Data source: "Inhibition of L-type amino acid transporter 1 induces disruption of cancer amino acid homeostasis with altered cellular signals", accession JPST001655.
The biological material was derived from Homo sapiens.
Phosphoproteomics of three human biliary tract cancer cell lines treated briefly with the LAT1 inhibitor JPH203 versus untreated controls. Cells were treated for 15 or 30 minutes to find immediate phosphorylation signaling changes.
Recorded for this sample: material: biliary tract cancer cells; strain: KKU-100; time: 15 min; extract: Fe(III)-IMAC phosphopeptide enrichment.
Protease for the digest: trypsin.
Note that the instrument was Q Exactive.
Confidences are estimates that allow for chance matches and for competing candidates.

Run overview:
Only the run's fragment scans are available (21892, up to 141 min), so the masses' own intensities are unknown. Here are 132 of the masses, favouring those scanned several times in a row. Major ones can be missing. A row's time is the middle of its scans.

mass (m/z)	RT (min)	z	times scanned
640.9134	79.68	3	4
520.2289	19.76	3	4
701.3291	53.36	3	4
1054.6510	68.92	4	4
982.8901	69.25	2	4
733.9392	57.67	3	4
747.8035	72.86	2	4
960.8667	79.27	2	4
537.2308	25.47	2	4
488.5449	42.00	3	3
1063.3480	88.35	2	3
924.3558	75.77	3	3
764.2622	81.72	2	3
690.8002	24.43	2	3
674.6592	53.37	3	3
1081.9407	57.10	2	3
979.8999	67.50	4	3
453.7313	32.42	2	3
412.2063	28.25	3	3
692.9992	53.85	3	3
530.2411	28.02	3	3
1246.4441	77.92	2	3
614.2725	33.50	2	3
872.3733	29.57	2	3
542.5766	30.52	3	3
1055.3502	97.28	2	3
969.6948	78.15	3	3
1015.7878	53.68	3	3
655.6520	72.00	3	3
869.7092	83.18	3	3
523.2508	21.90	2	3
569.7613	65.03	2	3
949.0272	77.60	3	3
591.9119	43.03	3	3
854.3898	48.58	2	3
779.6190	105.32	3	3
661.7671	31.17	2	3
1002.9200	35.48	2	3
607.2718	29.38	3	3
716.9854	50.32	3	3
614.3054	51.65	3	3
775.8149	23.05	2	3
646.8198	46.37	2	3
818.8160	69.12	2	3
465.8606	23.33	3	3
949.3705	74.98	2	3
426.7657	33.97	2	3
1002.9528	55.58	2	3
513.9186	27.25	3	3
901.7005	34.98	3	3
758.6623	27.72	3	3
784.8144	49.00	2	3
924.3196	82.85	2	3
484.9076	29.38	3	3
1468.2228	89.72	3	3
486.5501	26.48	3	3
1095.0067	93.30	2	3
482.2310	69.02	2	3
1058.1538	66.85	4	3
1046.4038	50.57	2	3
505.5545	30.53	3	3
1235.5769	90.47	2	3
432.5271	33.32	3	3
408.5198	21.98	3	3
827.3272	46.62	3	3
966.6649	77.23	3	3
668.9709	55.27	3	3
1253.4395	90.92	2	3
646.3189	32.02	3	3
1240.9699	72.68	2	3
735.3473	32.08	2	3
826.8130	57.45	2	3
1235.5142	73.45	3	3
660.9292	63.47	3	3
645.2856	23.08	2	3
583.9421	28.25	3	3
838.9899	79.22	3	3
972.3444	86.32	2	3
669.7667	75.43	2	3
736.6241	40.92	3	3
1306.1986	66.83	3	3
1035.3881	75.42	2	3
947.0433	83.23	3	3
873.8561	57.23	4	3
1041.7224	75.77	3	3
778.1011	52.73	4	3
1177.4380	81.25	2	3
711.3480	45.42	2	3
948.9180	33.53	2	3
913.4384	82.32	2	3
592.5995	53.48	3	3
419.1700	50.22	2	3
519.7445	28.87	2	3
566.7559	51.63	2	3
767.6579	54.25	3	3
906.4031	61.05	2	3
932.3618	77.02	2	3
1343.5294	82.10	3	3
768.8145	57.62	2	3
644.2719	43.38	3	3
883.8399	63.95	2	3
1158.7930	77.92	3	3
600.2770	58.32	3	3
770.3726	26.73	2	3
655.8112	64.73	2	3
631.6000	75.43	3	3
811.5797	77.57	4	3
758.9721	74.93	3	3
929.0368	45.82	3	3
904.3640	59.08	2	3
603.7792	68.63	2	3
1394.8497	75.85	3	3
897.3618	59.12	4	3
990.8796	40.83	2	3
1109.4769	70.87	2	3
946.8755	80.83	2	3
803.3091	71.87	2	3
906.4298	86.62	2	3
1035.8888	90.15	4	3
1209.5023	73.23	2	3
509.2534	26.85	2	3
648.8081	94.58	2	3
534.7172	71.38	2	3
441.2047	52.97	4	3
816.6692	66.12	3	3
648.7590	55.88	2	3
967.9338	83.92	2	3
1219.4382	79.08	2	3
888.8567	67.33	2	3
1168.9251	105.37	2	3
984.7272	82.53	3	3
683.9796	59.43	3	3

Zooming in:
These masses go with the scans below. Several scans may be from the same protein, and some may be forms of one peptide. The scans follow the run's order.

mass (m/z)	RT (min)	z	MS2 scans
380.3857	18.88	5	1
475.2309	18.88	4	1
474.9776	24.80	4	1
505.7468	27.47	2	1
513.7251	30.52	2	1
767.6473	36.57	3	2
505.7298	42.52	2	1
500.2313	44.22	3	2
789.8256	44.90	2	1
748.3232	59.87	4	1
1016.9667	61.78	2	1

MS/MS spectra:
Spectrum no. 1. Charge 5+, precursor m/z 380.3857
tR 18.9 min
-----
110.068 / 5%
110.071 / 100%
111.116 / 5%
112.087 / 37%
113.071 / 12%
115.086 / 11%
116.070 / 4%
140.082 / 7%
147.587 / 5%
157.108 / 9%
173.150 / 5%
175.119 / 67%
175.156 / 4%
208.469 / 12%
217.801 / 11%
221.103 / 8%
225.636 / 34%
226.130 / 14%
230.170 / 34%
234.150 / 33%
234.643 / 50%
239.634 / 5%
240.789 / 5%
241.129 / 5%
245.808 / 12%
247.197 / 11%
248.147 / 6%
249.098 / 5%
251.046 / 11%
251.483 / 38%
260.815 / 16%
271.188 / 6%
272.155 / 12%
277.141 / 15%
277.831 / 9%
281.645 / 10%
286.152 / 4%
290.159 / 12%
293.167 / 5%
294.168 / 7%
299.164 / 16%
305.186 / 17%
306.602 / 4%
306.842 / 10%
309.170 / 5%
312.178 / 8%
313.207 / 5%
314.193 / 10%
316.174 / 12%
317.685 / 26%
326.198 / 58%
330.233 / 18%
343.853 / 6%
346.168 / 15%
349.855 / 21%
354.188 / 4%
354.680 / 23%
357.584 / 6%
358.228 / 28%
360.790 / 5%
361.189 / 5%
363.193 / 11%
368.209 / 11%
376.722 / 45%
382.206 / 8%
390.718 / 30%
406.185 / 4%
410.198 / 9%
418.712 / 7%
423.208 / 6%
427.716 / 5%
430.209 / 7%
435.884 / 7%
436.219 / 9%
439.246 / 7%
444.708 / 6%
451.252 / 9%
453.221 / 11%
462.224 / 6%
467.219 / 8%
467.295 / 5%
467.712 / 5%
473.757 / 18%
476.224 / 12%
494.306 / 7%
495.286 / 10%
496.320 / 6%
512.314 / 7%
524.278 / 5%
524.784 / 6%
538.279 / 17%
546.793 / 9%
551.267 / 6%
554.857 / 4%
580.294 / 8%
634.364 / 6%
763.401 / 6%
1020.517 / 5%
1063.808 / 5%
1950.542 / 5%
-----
Proposed peptides:
  [+229.1629]-QHREPS[+79.9663]EQEHRR [99%]
Fragment matches: H immonium at 110.071; R-NH3 immonium at 112.087; y1-H2O+ at 157.108; y1+ at 175.119; b3+++ at 217.801; y3-NH3++ at 226.130; whole tag at 230.170; y3++ at 234.643; b2-NH3++ at 239.634; b2++ at 248.147; b4+++ at 260.815; int RE at 286.152; y4-H2O++ at 290.159; b5+++ at 293.167; int HR at 294.168; y4++ at 299.164; y2-H2O+ at 313.207; y2-NH3+ at 314.193; b3-NH3++ at 317.685; b3++ at 326.198; a1+ at 330.233; y5-H2O++ at 354.188; y5-NH3++ at 354.680; b1+ at 358.228; prec-H3PO4^5 at 360.790; y5++ at 363.193; b4-NH3++ at 382.206; b4++ at 390.718; y6-H2O++ at 418.712; int HRE at 423.208; y6++ at 427.716; b5++ at 439.246; y3-NH3+ at 451.252; y7-H3PO4++ at 462.224; a2+ at 467.295; b6-H3PO4++ at 473.757; b2+ at 495.286; b7-H3PO4++ at 538.279; int QEHR at 551.267; y4-NH3+ at 580.294; b3-NH3+ at 634.364; b4-NH3+ at 763.401

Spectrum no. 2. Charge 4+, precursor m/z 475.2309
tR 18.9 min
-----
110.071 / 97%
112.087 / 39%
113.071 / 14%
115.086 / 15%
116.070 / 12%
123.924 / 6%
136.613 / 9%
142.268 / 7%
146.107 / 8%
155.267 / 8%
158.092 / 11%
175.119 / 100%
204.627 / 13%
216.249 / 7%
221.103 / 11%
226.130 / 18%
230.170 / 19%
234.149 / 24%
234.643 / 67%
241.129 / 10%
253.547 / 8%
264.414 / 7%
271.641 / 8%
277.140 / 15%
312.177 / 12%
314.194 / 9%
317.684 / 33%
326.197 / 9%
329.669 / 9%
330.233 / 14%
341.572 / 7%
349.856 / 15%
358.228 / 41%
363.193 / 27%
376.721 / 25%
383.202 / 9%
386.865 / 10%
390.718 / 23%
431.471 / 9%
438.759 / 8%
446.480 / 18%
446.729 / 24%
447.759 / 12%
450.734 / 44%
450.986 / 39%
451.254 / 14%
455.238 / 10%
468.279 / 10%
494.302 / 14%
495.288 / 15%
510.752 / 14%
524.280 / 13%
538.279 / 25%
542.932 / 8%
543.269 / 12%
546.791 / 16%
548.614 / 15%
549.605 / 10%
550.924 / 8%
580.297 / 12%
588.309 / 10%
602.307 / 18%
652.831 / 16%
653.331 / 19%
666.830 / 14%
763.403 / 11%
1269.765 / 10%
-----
The same neutral mass as scan 1, at another charge and at about the same time. The peaks in common include scan 1's b1+, b2+, b3++, b4++, y1+, y3++ and y5++.
Proposed peptides:
  [+229.1629]-QHREPS[+79.9663]EQEHRR [99%]
Fragment matches: H immonium at 110.071; R-NH3 immonium at 112.087; y1-NH3+ at 158.092; y1+ at 175.119; y3-NH3++ at 226.130; whole tag at 230.170; y3++ at 234.643; y2-NH3+ at 314.194; b3-NH3++ at 317.684; b3++ at 326.197; a1+ at 330.233; b1+ at 358.228; y5++ at 363.193; int REP at 383.202; b4++ at 390.718; prec-H3PO4++++ at 450.734; prec-H3PO4++++ isotope at 450.986; y3-NH3+ at 451.254; y3+ at 468.279; b2+ at 495.288; y8-H3PO4++ at 510.752; b7-H3PO4++ at 538.279; y4-NH3+ at 580.297; b8-H3PO4++ at 602.307; b9-H3PO4++ at 666.830; b4-NH3+ at 763.403

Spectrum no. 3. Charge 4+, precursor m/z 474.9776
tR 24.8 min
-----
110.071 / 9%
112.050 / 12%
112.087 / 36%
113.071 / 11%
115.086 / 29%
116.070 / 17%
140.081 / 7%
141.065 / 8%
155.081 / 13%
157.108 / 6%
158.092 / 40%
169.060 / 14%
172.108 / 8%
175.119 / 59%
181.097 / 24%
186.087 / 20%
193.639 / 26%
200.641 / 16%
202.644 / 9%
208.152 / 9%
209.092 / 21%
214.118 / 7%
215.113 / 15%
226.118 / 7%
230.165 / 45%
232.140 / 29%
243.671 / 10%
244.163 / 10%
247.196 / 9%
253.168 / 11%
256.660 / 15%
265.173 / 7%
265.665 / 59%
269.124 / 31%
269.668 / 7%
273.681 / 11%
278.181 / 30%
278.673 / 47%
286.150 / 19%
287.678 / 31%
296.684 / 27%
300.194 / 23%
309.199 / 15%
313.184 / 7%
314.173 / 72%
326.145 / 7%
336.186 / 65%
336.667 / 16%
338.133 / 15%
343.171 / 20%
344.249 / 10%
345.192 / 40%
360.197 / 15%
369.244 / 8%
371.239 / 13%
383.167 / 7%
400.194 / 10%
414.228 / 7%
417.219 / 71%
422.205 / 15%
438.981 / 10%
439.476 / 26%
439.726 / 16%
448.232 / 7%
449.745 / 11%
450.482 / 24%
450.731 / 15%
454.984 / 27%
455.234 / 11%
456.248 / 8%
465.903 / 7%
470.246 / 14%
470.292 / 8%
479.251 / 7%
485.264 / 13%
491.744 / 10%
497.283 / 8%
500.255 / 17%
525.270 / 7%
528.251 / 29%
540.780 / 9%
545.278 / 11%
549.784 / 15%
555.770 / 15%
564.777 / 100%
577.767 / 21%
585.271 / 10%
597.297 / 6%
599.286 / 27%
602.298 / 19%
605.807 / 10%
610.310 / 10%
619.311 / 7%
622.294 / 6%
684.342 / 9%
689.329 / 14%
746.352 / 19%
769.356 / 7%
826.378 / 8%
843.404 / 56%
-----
Proposed peptides:
  [+229.1629]-RTS[+79.9663]N[+0.9840]ERPGSGQGQGR [90%]
Fragment matches: R-NH3 immonium at 112.087; int PG at 155.081; y1-H2O+ at 157.108; y1-NH3+ at 158.092; y1+ at 175.119; int GQ at 186.087; b1++ at 193.639; y2-NH3+ at 215.113; y2+ at 232.140; b2++ at 244.163; b3-H3PO4++ at 278.673; int ER at 286.150; b4-H3PO4++ at 336.186; y3-NH3+ at 343.171; y3+ at 360.197; y4-NH3+ at 400.194; y4+ at 417.219; y9++ at 422.205; prec-H3PO4++++ at 450.482; prec-H3PO4++++ isotope at 450.731; b2-NH3+ at 470.292; y10-NH3++ at 491.744; y10++ at 500.255; y5-NH3+ at 528.251; y5+ at 545.278; y11-H2O++ at 555.770; y11++ at 564.777; y6-NH3+ at 585.271; y6+ at 602.298; y12++ at 622.294; y7+ at 689.329; y8+ at 746.352; y9-NH3+ at 826.378; y9+ at 843.404

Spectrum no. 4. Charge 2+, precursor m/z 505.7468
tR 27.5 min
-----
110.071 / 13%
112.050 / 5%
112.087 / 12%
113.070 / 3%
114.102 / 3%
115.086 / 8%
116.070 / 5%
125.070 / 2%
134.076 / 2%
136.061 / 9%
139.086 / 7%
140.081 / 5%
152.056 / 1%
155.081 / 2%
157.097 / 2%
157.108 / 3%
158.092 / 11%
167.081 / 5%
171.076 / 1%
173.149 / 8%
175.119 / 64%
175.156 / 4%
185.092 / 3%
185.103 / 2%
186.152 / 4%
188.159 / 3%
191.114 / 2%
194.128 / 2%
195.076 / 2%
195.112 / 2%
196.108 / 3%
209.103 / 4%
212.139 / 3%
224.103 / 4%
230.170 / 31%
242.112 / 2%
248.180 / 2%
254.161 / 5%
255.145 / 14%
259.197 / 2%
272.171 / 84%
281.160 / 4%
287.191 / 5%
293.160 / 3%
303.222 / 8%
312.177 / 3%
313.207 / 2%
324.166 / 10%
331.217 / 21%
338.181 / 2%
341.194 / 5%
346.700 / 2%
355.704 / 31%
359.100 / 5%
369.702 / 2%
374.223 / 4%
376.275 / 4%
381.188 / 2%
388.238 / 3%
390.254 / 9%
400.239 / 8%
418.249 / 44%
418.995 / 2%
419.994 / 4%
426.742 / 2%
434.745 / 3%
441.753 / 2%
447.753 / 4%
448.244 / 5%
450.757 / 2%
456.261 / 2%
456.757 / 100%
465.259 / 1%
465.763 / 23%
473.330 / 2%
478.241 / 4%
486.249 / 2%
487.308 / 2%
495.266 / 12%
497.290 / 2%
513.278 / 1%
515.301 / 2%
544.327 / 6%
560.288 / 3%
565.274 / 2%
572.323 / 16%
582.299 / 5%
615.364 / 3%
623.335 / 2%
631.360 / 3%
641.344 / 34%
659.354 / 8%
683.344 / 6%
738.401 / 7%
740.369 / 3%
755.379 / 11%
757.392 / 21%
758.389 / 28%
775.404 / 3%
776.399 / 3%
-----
Proposed peptides:
  [+229.1629]-TSPGS[+79.9663]PR [99%]
Fragment matches: R-NH3 immonium at 112.087; int PG at 155.081; int SP-CO at 157.097; y1-H2O+ at 157.108; y1-NH3+ at 158.092; int SP-H2O at 167.081; y1+ at 175.119; int SP at 185.092; int SPG-H2O at 224.103; whole tag at 230.170; int SPG at 242.112; y2-H2O+ at 254.161; y2-NH3+ at 255.145; y2+ at 272.171; a1+ at 303.222; b1+ at 331.217; y3-H3PO4+ at 341.194; a2+ at 390.254; b2-H2O+ at 400.239; b2+ at 418.249; prec-H3PO4++ at 456.757; a3+ at 487.308; y5-H3PO4+ at 495.266; b3-H2O+ at 497.290; b3+ at 515.301; a4+ at 544.327; b4+ at 572.323; y6-H3PO4+ at 582.299; b5-H3PO4+ at 641.344; b6-H3PO4+ at 738.401

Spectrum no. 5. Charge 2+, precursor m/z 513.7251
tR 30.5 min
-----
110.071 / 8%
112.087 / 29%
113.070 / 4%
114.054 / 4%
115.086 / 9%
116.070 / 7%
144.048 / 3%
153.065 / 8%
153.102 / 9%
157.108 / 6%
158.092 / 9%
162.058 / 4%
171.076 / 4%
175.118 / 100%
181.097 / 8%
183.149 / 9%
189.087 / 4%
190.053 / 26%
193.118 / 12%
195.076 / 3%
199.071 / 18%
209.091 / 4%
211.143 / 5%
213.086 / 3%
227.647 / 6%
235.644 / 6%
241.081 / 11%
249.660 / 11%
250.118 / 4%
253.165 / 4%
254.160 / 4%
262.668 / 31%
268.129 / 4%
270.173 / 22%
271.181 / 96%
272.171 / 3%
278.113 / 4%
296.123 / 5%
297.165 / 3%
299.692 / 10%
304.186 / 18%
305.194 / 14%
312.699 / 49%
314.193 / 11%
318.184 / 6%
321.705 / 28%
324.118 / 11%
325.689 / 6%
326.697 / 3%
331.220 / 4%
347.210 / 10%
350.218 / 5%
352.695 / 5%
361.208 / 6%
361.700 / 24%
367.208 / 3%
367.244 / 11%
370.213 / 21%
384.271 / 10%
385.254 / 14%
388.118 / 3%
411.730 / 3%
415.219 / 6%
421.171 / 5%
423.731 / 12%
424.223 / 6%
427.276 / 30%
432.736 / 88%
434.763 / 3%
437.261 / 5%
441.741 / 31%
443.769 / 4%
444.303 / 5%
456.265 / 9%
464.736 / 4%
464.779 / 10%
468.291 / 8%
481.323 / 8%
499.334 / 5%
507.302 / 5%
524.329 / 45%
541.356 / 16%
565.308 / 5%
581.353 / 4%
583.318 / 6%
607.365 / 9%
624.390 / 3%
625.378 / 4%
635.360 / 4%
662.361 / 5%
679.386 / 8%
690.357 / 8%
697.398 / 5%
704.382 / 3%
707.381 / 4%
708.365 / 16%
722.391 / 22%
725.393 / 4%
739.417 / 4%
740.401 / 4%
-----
Proposed peptides:
  [+42.0106]-M[+15.9949]DT[+79.9663]PLRR [99%]
Fragment matches: R-NH3 immonium at 112.087; y1-H2O+ at 157.108; y1-NH3+ at 158.092; a1+ at 162.058; y1+ at 175.118; b1+ at 190.053; b2-CH4SO+ at 241.081; y4-NH3++ at 262.668; y4++ at 271.181; y5-H3PO4++ at 312.699; y2-NH3+ at 314.193; y2+ at 331.220; int PLR at 367.244; y6-H3PO4++ at 370.213; b3-H3PO4+ at 388.118; y3-NH3+ at 427.276; y3+ at 444.303; prec-H3PO4++ at 464.736; y4-NH3+ at 524.329; y4+ at 541.356; y5-H3PO4+ at 624.390; y6-H3PO4+ at 739.417

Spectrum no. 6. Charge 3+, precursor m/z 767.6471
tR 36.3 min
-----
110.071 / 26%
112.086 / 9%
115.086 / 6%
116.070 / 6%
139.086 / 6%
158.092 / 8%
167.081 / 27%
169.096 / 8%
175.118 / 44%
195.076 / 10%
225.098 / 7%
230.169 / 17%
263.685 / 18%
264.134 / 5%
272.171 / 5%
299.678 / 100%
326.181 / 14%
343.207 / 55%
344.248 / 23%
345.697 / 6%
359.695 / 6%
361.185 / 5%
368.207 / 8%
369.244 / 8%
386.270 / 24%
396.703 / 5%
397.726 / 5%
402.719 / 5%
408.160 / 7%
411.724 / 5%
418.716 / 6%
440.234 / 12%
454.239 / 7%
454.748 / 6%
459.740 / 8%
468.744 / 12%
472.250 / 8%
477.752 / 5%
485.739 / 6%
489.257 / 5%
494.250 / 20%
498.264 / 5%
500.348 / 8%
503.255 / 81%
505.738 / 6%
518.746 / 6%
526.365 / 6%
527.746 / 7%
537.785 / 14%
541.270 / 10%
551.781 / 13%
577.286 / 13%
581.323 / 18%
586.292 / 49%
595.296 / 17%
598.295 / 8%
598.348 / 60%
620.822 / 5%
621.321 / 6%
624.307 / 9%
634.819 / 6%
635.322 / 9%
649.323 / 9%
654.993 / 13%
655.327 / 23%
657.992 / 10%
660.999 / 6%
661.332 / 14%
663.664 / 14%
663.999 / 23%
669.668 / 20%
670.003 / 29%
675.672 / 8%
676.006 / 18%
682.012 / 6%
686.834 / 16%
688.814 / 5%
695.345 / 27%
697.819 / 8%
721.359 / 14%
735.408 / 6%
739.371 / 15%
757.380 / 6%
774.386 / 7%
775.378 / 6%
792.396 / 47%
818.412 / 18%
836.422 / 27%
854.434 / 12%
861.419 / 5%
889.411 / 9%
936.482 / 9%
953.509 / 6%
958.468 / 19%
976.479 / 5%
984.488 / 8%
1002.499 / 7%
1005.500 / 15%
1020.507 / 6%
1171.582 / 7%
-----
Proposed peptides:
  [+229.1629]-RPDHSGGS[+79.9663]PS[+79.9663]PPTS[+79.9663]EPAR [90%]
  [+229.1629]-RPDHSGGS[+79.9663]PS[+79.9663]PPT[+79.9663]SEPAR [5%]
Same sequence; the site is what is uncertain.
Fragment matches (top candidate): H immonium at 110.071; R-NH3 immonium at 112.086; y1-NH3+ at 158.092; int PA at 169.096; y1+ at 175.118; int HS at 225.098; whole tag at 230.169; b3++ at 299.678; y3-NH3+ at 326.181; y3+ at 343.207; b4-NH3++ at 359.695; b4++ at 368.207; b1+ at 386.270; b5-H2O++ at 402.719; b5++ at 411.724; y8-H3PO4++ at 418.716; b6++ at 440.234; y4-H2O+ at 454.239; b7-H2O++ at 459.740; b7++ at 468.744; y4+ at 472.250; b8-H3PO4++ at 503.255; y5-H3PO4+ at 541.270; b9-H3PO4++ at 551.781; b3-NH3+ at 581.323; b3+ at 598.348; b4+ at 735.408; y7-H3PO4+ at 739.371; y8-H3PO4+ at 836.422; b7+ at 936.482; b8-H3PO4+ at 1005.500

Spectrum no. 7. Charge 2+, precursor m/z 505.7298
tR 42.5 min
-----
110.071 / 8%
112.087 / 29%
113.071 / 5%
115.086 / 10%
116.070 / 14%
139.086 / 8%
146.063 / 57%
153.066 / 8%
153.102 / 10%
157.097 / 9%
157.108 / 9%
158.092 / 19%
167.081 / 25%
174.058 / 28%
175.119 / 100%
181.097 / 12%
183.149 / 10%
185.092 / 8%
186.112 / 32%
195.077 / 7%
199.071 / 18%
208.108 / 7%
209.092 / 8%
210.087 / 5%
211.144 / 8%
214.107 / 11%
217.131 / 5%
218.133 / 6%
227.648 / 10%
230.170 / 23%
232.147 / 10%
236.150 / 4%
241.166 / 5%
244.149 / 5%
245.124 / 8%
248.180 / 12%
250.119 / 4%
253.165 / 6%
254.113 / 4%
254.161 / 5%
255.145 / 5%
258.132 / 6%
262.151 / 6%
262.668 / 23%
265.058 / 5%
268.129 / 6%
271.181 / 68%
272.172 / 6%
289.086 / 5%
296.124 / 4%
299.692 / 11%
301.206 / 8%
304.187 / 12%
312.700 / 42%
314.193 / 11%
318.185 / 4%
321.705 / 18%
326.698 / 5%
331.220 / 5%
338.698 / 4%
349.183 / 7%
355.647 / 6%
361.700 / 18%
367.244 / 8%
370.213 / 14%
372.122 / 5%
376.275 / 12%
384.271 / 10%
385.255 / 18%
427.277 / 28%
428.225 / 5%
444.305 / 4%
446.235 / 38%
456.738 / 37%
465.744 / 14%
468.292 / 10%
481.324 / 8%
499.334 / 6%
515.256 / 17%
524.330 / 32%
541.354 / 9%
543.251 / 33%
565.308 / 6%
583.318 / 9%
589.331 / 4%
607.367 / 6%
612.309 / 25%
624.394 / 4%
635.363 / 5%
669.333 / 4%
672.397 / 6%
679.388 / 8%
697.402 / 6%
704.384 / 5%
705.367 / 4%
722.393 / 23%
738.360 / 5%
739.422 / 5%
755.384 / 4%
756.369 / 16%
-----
Against scan 5, this peptide measures about 15.99 Da lighter. Shared peaks include that scan's y1+, y2+, y3+, y4+ and y4++. Moved by the same mass: scan 5's b1+ to 174.058.
Proposed peptides:
  [+42.0106]-MDT[+79.9663]PLRR [99%]
Fragment matches: R-NH3 immonium at 112.087; a1+ at 146.063; y1-H2O+ at 157.108; y1-NH3+ at 158.092; b1+ at 174.058; y1+ at 175.119; y4-NH3++ at 262.668; y4++ at 271.181; b2+ at 289.086; y5-H3PO4++ at 312.700; y2-NH3+ at 314.193; y2+ at 331.220; int PLR at 367.244; y6-H3PO4++ at 370.213; b3-H3PO4+ at 372.122; y3-NH3+ at 427.277; y3+ at 444.305; prec-H3PO4++ at 456.738; y4-NH3+ at 524.330; y4+ at 541.354; y5-H3PO4+ at 624.394; b6-H3PO4+ at 738.360; y6-H3PO4+ at 739.422

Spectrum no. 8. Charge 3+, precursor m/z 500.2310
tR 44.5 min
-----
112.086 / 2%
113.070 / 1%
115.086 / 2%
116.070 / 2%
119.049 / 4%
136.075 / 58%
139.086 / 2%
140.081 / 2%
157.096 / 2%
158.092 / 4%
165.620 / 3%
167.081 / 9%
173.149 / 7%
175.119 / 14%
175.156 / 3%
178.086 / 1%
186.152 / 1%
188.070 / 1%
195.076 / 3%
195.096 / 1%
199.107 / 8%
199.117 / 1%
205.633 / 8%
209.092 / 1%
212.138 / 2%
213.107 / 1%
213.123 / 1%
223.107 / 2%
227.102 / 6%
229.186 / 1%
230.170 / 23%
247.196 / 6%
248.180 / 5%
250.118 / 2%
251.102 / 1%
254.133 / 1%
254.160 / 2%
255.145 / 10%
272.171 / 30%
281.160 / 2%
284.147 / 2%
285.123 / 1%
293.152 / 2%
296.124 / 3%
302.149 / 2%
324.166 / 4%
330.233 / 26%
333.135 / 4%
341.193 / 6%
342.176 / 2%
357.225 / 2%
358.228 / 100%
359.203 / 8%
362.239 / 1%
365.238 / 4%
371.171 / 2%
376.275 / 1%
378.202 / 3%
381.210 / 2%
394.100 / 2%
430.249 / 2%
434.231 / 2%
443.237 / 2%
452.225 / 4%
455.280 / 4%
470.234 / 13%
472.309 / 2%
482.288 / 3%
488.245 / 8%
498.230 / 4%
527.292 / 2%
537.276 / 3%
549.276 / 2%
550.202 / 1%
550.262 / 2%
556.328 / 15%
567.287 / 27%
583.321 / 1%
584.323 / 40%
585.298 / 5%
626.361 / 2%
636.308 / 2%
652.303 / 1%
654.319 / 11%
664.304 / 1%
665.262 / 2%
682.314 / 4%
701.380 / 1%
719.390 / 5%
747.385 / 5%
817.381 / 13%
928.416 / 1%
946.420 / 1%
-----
Proposed peptides:
  [+229.1629]-QPEYS[+79.9663]PESPR [95%]
Fragment matches: R-NH3 immonium at 112.086; Y immonium at 136.075; y1-NH3+ at 158.092; y1+ at 175.119; int PE-CO at 199.107; int PE-H2O at 209.092; int PE at 227.102; whole tag at 230.170; y2-H2O+ at 254.160; y2-NH3+ at 255.145; y2+ at 272.171; y5-H2O++ at 284.147; y5++ at 293.152; a1+ at 330.233; y3-H2O+ at 341.193; y3-NH3+ at 342.176; b1+ at 358.228; y3+ at 359.203; int S[+79.9663]PE at 394.100; b2+ at 455.280; y4-H2O+ at 470.234; y4+ at 488.245; a3+ at 556.328; b3+ at 584.323; y5+ at 585.298; y6-H3PO4+ at 654.319; a4+ at 719.390; b4+ at 747.385; y7-H3PO4+ at 817.381; y8-H3PO4+ at 946.420

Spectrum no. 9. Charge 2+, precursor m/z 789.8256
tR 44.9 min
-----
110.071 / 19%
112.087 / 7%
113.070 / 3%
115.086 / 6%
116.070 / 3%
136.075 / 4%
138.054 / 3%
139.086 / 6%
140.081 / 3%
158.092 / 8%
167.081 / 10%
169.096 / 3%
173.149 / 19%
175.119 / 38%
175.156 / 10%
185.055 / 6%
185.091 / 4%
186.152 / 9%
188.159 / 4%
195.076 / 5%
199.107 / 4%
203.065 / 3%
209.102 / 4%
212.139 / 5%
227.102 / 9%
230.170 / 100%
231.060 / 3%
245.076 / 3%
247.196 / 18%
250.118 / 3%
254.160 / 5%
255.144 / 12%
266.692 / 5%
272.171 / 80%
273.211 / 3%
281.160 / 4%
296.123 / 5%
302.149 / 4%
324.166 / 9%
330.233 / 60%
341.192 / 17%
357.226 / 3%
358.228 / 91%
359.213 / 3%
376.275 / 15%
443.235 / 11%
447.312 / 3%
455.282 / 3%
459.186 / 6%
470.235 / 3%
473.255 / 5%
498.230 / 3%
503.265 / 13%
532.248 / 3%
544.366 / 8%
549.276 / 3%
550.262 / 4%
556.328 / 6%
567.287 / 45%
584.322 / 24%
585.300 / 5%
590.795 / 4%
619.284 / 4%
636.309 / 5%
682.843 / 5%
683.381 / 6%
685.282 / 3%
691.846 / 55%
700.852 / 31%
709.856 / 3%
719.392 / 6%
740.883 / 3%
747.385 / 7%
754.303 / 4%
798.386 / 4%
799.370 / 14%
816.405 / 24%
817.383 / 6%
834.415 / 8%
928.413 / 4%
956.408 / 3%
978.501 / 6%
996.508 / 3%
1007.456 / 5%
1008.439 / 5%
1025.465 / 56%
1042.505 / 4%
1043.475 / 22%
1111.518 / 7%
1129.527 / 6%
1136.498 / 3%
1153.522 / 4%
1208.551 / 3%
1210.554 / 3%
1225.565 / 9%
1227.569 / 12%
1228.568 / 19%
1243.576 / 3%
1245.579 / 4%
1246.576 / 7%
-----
Relative to scan 8, this peptide measures about 79.97 Da heavier. Shared peaks include that scan's b1+, b2+, b3+, b4+, y1+ and y2+.
Proposed peptides:
  [+229.1629]-QPEYS[+79.9663]PES[+79.9663]PR [99%]
Fragment matches: R-NH3 immonium at 112.087; Y immonium at 136.075; y1-NH3+ at 158.092; y1+ at 175.119; whole tag at 230.170; y2-H2O+ at 254.160; y2-NH3+ at 255.144; y2+ at 272.171; a1+ at 330.233; y3-H3PO4+ at 341.192; b1+ at 358.228; b2+ at 455.282; y4-H3PO4+ at 470.235; a3+ at 556.328; b3+ at 584.322; a4+ at 719.392; b4+ at 747.385; b5-H3PO4+ at 816.405; b7-H3PO4+ at 1042.505

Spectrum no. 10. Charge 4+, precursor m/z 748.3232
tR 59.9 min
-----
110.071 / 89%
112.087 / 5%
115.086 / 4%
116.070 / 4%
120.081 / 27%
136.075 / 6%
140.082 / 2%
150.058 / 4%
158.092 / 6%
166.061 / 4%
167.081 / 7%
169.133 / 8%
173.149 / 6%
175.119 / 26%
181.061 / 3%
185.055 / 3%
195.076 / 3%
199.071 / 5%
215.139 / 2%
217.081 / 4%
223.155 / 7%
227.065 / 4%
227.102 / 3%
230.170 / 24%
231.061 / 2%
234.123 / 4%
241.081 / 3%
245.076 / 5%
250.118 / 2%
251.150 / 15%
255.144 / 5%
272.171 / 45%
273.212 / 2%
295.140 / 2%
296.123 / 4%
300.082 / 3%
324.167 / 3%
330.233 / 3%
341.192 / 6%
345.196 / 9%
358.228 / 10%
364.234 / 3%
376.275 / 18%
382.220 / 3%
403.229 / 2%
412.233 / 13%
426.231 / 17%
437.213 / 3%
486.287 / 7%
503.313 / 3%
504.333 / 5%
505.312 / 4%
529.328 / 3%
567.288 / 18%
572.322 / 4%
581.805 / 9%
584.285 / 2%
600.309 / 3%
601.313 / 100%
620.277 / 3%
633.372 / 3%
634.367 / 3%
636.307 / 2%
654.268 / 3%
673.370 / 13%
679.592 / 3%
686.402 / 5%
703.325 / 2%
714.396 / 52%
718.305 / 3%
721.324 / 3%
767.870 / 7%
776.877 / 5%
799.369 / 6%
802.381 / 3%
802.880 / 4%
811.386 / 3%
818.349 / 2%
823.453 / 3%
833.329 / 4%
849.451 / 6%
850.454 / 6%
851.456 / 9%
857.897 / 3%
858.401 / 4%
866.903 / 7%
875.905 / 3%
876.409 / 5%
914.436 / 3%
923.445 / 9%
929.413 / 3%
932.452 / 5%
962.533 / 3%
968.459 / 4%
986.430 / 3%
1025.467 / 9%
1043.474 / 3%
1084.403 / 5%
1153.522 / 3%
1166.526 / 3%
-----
Relative to scan 9, the neutral mass is about 1411.63 Da heavier. Shared peaks include that scan's b1+, y1+ and y2+.
Proposed peptides:
  [+229.1629]-QQDLHLES[+79.9663]PQRQPEYS[+79.9663]PES[+79.9663]PR [55%]
  [+229.1629]-QQDLHLES[+79.9663]PQRQPEY[+79.9663]SPES[+79.9663]PR [25%]
  [+229.1629]-QQDLHLESPQRQPEY[+79.9663]S[+79.9663]PES[+79.9663]PR [10%]
Same sequence; the site is what is uncertain.
Fragment matches (top candidate): H immonium at 110.071; R-NH3 immonium at 112.087; Y immonium at 136.075; y1-NH3+ at 158.092; y1+ at 175.119; int LH-CO at 223.155; int PE at 227.102; whole tag at 230.170; int LH at 251.150; y2-NH3+ at 255.144; y2+ at 272.171; a1+ at 330.233; y3-H3PO4+ at 341.192; b1+ at 358.228; int LHL at 364.234; int PQR at 382.220; b5++ at 426.231; b2+ at 486.287; y5-H3PO4+ at 567.288; b8-H3PO4++ at 581.805; b3-NH3+ at 584.285; b3+ at 601.313; a4+ at 686.402; b4+ at 714.396; b5+ at 851.456

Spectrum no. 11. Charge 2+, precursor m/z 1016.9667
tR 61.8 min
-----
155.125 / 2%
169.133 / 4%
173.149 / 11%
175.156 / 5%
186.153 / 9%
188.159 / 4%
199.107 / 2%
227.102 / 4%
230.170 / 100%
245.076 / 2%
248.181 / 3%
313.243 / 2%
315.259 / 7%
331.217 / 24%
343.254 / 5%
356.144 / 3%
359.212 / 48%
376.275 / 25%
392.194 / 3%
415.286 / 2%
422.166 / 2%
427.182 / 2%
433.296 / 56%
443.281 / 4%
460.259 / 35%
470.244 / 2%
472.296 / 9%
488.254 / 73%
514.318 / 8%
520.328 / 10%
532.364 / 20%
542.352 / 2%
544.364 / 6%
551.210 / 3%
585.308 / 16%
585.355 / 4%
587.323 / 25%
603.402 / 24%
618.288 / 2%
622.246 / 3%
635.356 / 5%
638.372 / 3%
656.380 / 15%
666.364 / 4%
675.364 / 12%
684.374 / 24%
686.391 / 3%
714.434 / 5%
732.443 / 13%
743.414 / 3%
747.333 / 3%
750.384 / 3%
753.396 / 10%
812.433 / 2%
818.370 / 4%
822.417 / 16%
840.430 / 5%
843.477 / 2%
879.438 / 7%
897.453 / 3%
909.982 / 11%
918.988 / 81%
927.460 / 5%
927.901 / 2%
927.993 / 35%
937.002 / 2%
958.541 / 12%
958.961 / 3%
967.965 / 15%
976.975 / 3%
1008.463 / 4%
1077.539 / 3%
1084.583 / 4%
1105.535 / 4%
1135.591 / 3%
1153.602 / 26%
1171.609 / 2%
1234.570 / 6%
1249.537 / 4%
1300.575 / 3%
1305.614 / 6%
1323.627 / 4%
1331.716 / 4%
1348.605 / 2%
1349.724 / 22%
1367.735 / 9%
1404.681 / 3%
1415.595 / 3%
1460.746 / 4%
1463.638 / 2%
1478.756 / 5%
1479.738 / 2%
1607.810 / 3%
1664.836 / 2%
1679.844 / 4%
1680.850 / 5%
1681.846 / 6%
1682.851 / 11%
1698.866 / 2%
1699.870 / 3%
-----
Proposed peptides:
  [+229.1629]-EEPVS[+79.9663]S[+79.9663]GPEEAVGK[+229.1629] [99%]
Fragment matches: whole tag at 230.170; a1+ at 331.217; int PEE at 356.144; b1+ at 359.212; y1+ at 376.275; y2-H2O+ at 415.286; int PEEA at 427.182; y2+ at 433.296; a2+ at 460.259; b2-H2O+ at 470.244; b2+ at 488.254; y3+ at 532.364; b3+ at 585.308; y4+ at 603.402; a4+ at 656.380; b4-H2O+ at 666.364; b4+ at 684.374; y5-H2O+ at 714.434; y5+ at 732.443; b5-H3PO4+ at 753.396; y6-H2O+ at 843.477; y7+ at 958.541; y9-H3PO4+ at 1084.583

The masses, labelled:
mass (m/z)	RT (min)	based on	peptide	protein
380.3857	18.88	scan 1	[+229.1629]-QHREPS[+79.9663]EQEHRR	SNIP1
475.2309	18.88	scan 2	[+229.1629]-QHREPS[+79.9663]EQEHRR	SNIP1
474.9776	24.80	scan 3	[+229.1629]-RTS[+79.9663]N[+0.9840]ERPGSGQGQGR	SNIP1
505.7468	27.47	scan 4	[+229.1629]-TSPGS[+79.9663]PR	CCDC86 (or a close relative)
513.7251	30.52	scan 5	[+42.0106]-M[+15.9949]DT[+79.9663]PLRR	CCDC86
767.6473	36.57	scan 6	[+229.1629]-RPDHSGGS[+79.9663]PS[+79.9663]PPTS[+79.9663]EPAR (site uncertain)	SNIP1
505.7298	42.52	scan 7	[+42.0106]-MDT[+79.9663]PLRR	CCDC86
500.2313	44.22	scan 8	[+229.1629]-QPEYS[+79.9663]PESPR	CCDC86
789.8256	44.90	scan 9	[+229.1629]-QPEYS[+79.9663]PES[+79.9663]PR	CCDC86
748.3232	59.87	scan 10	[+229.1629]-QQDLHLES[+79.9663]PQRQPEYS[+79.9663]PES[+79.9663]PR (site uncertain)	CCDC86
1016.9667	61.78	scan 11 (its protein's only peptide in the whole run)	[+229.1629]-EEPVS[+79.9663]S[+79.9663]GPEEAVGK[+229.1629]	NOP56 (rests on one peptide)

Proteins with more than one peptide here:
- Scans 1, 2, 3 and 6: 3 peptides of Smad nuclear-interacting protein 1 (SNIP1, Q8TAD8). These scans cover residues 45-62, 123-134 and 151-165 of its 396 residues.
- Scans 4, 5, 7, 8, 9 and 10: 4 peptides of Coiled-coil domain-containing protein 86 (CCDC86, Q9H6F5). These scans cover residues 1-7, 65-71 and 95-115 of its 360 residues. 1 of the peptides could also come from a close relative.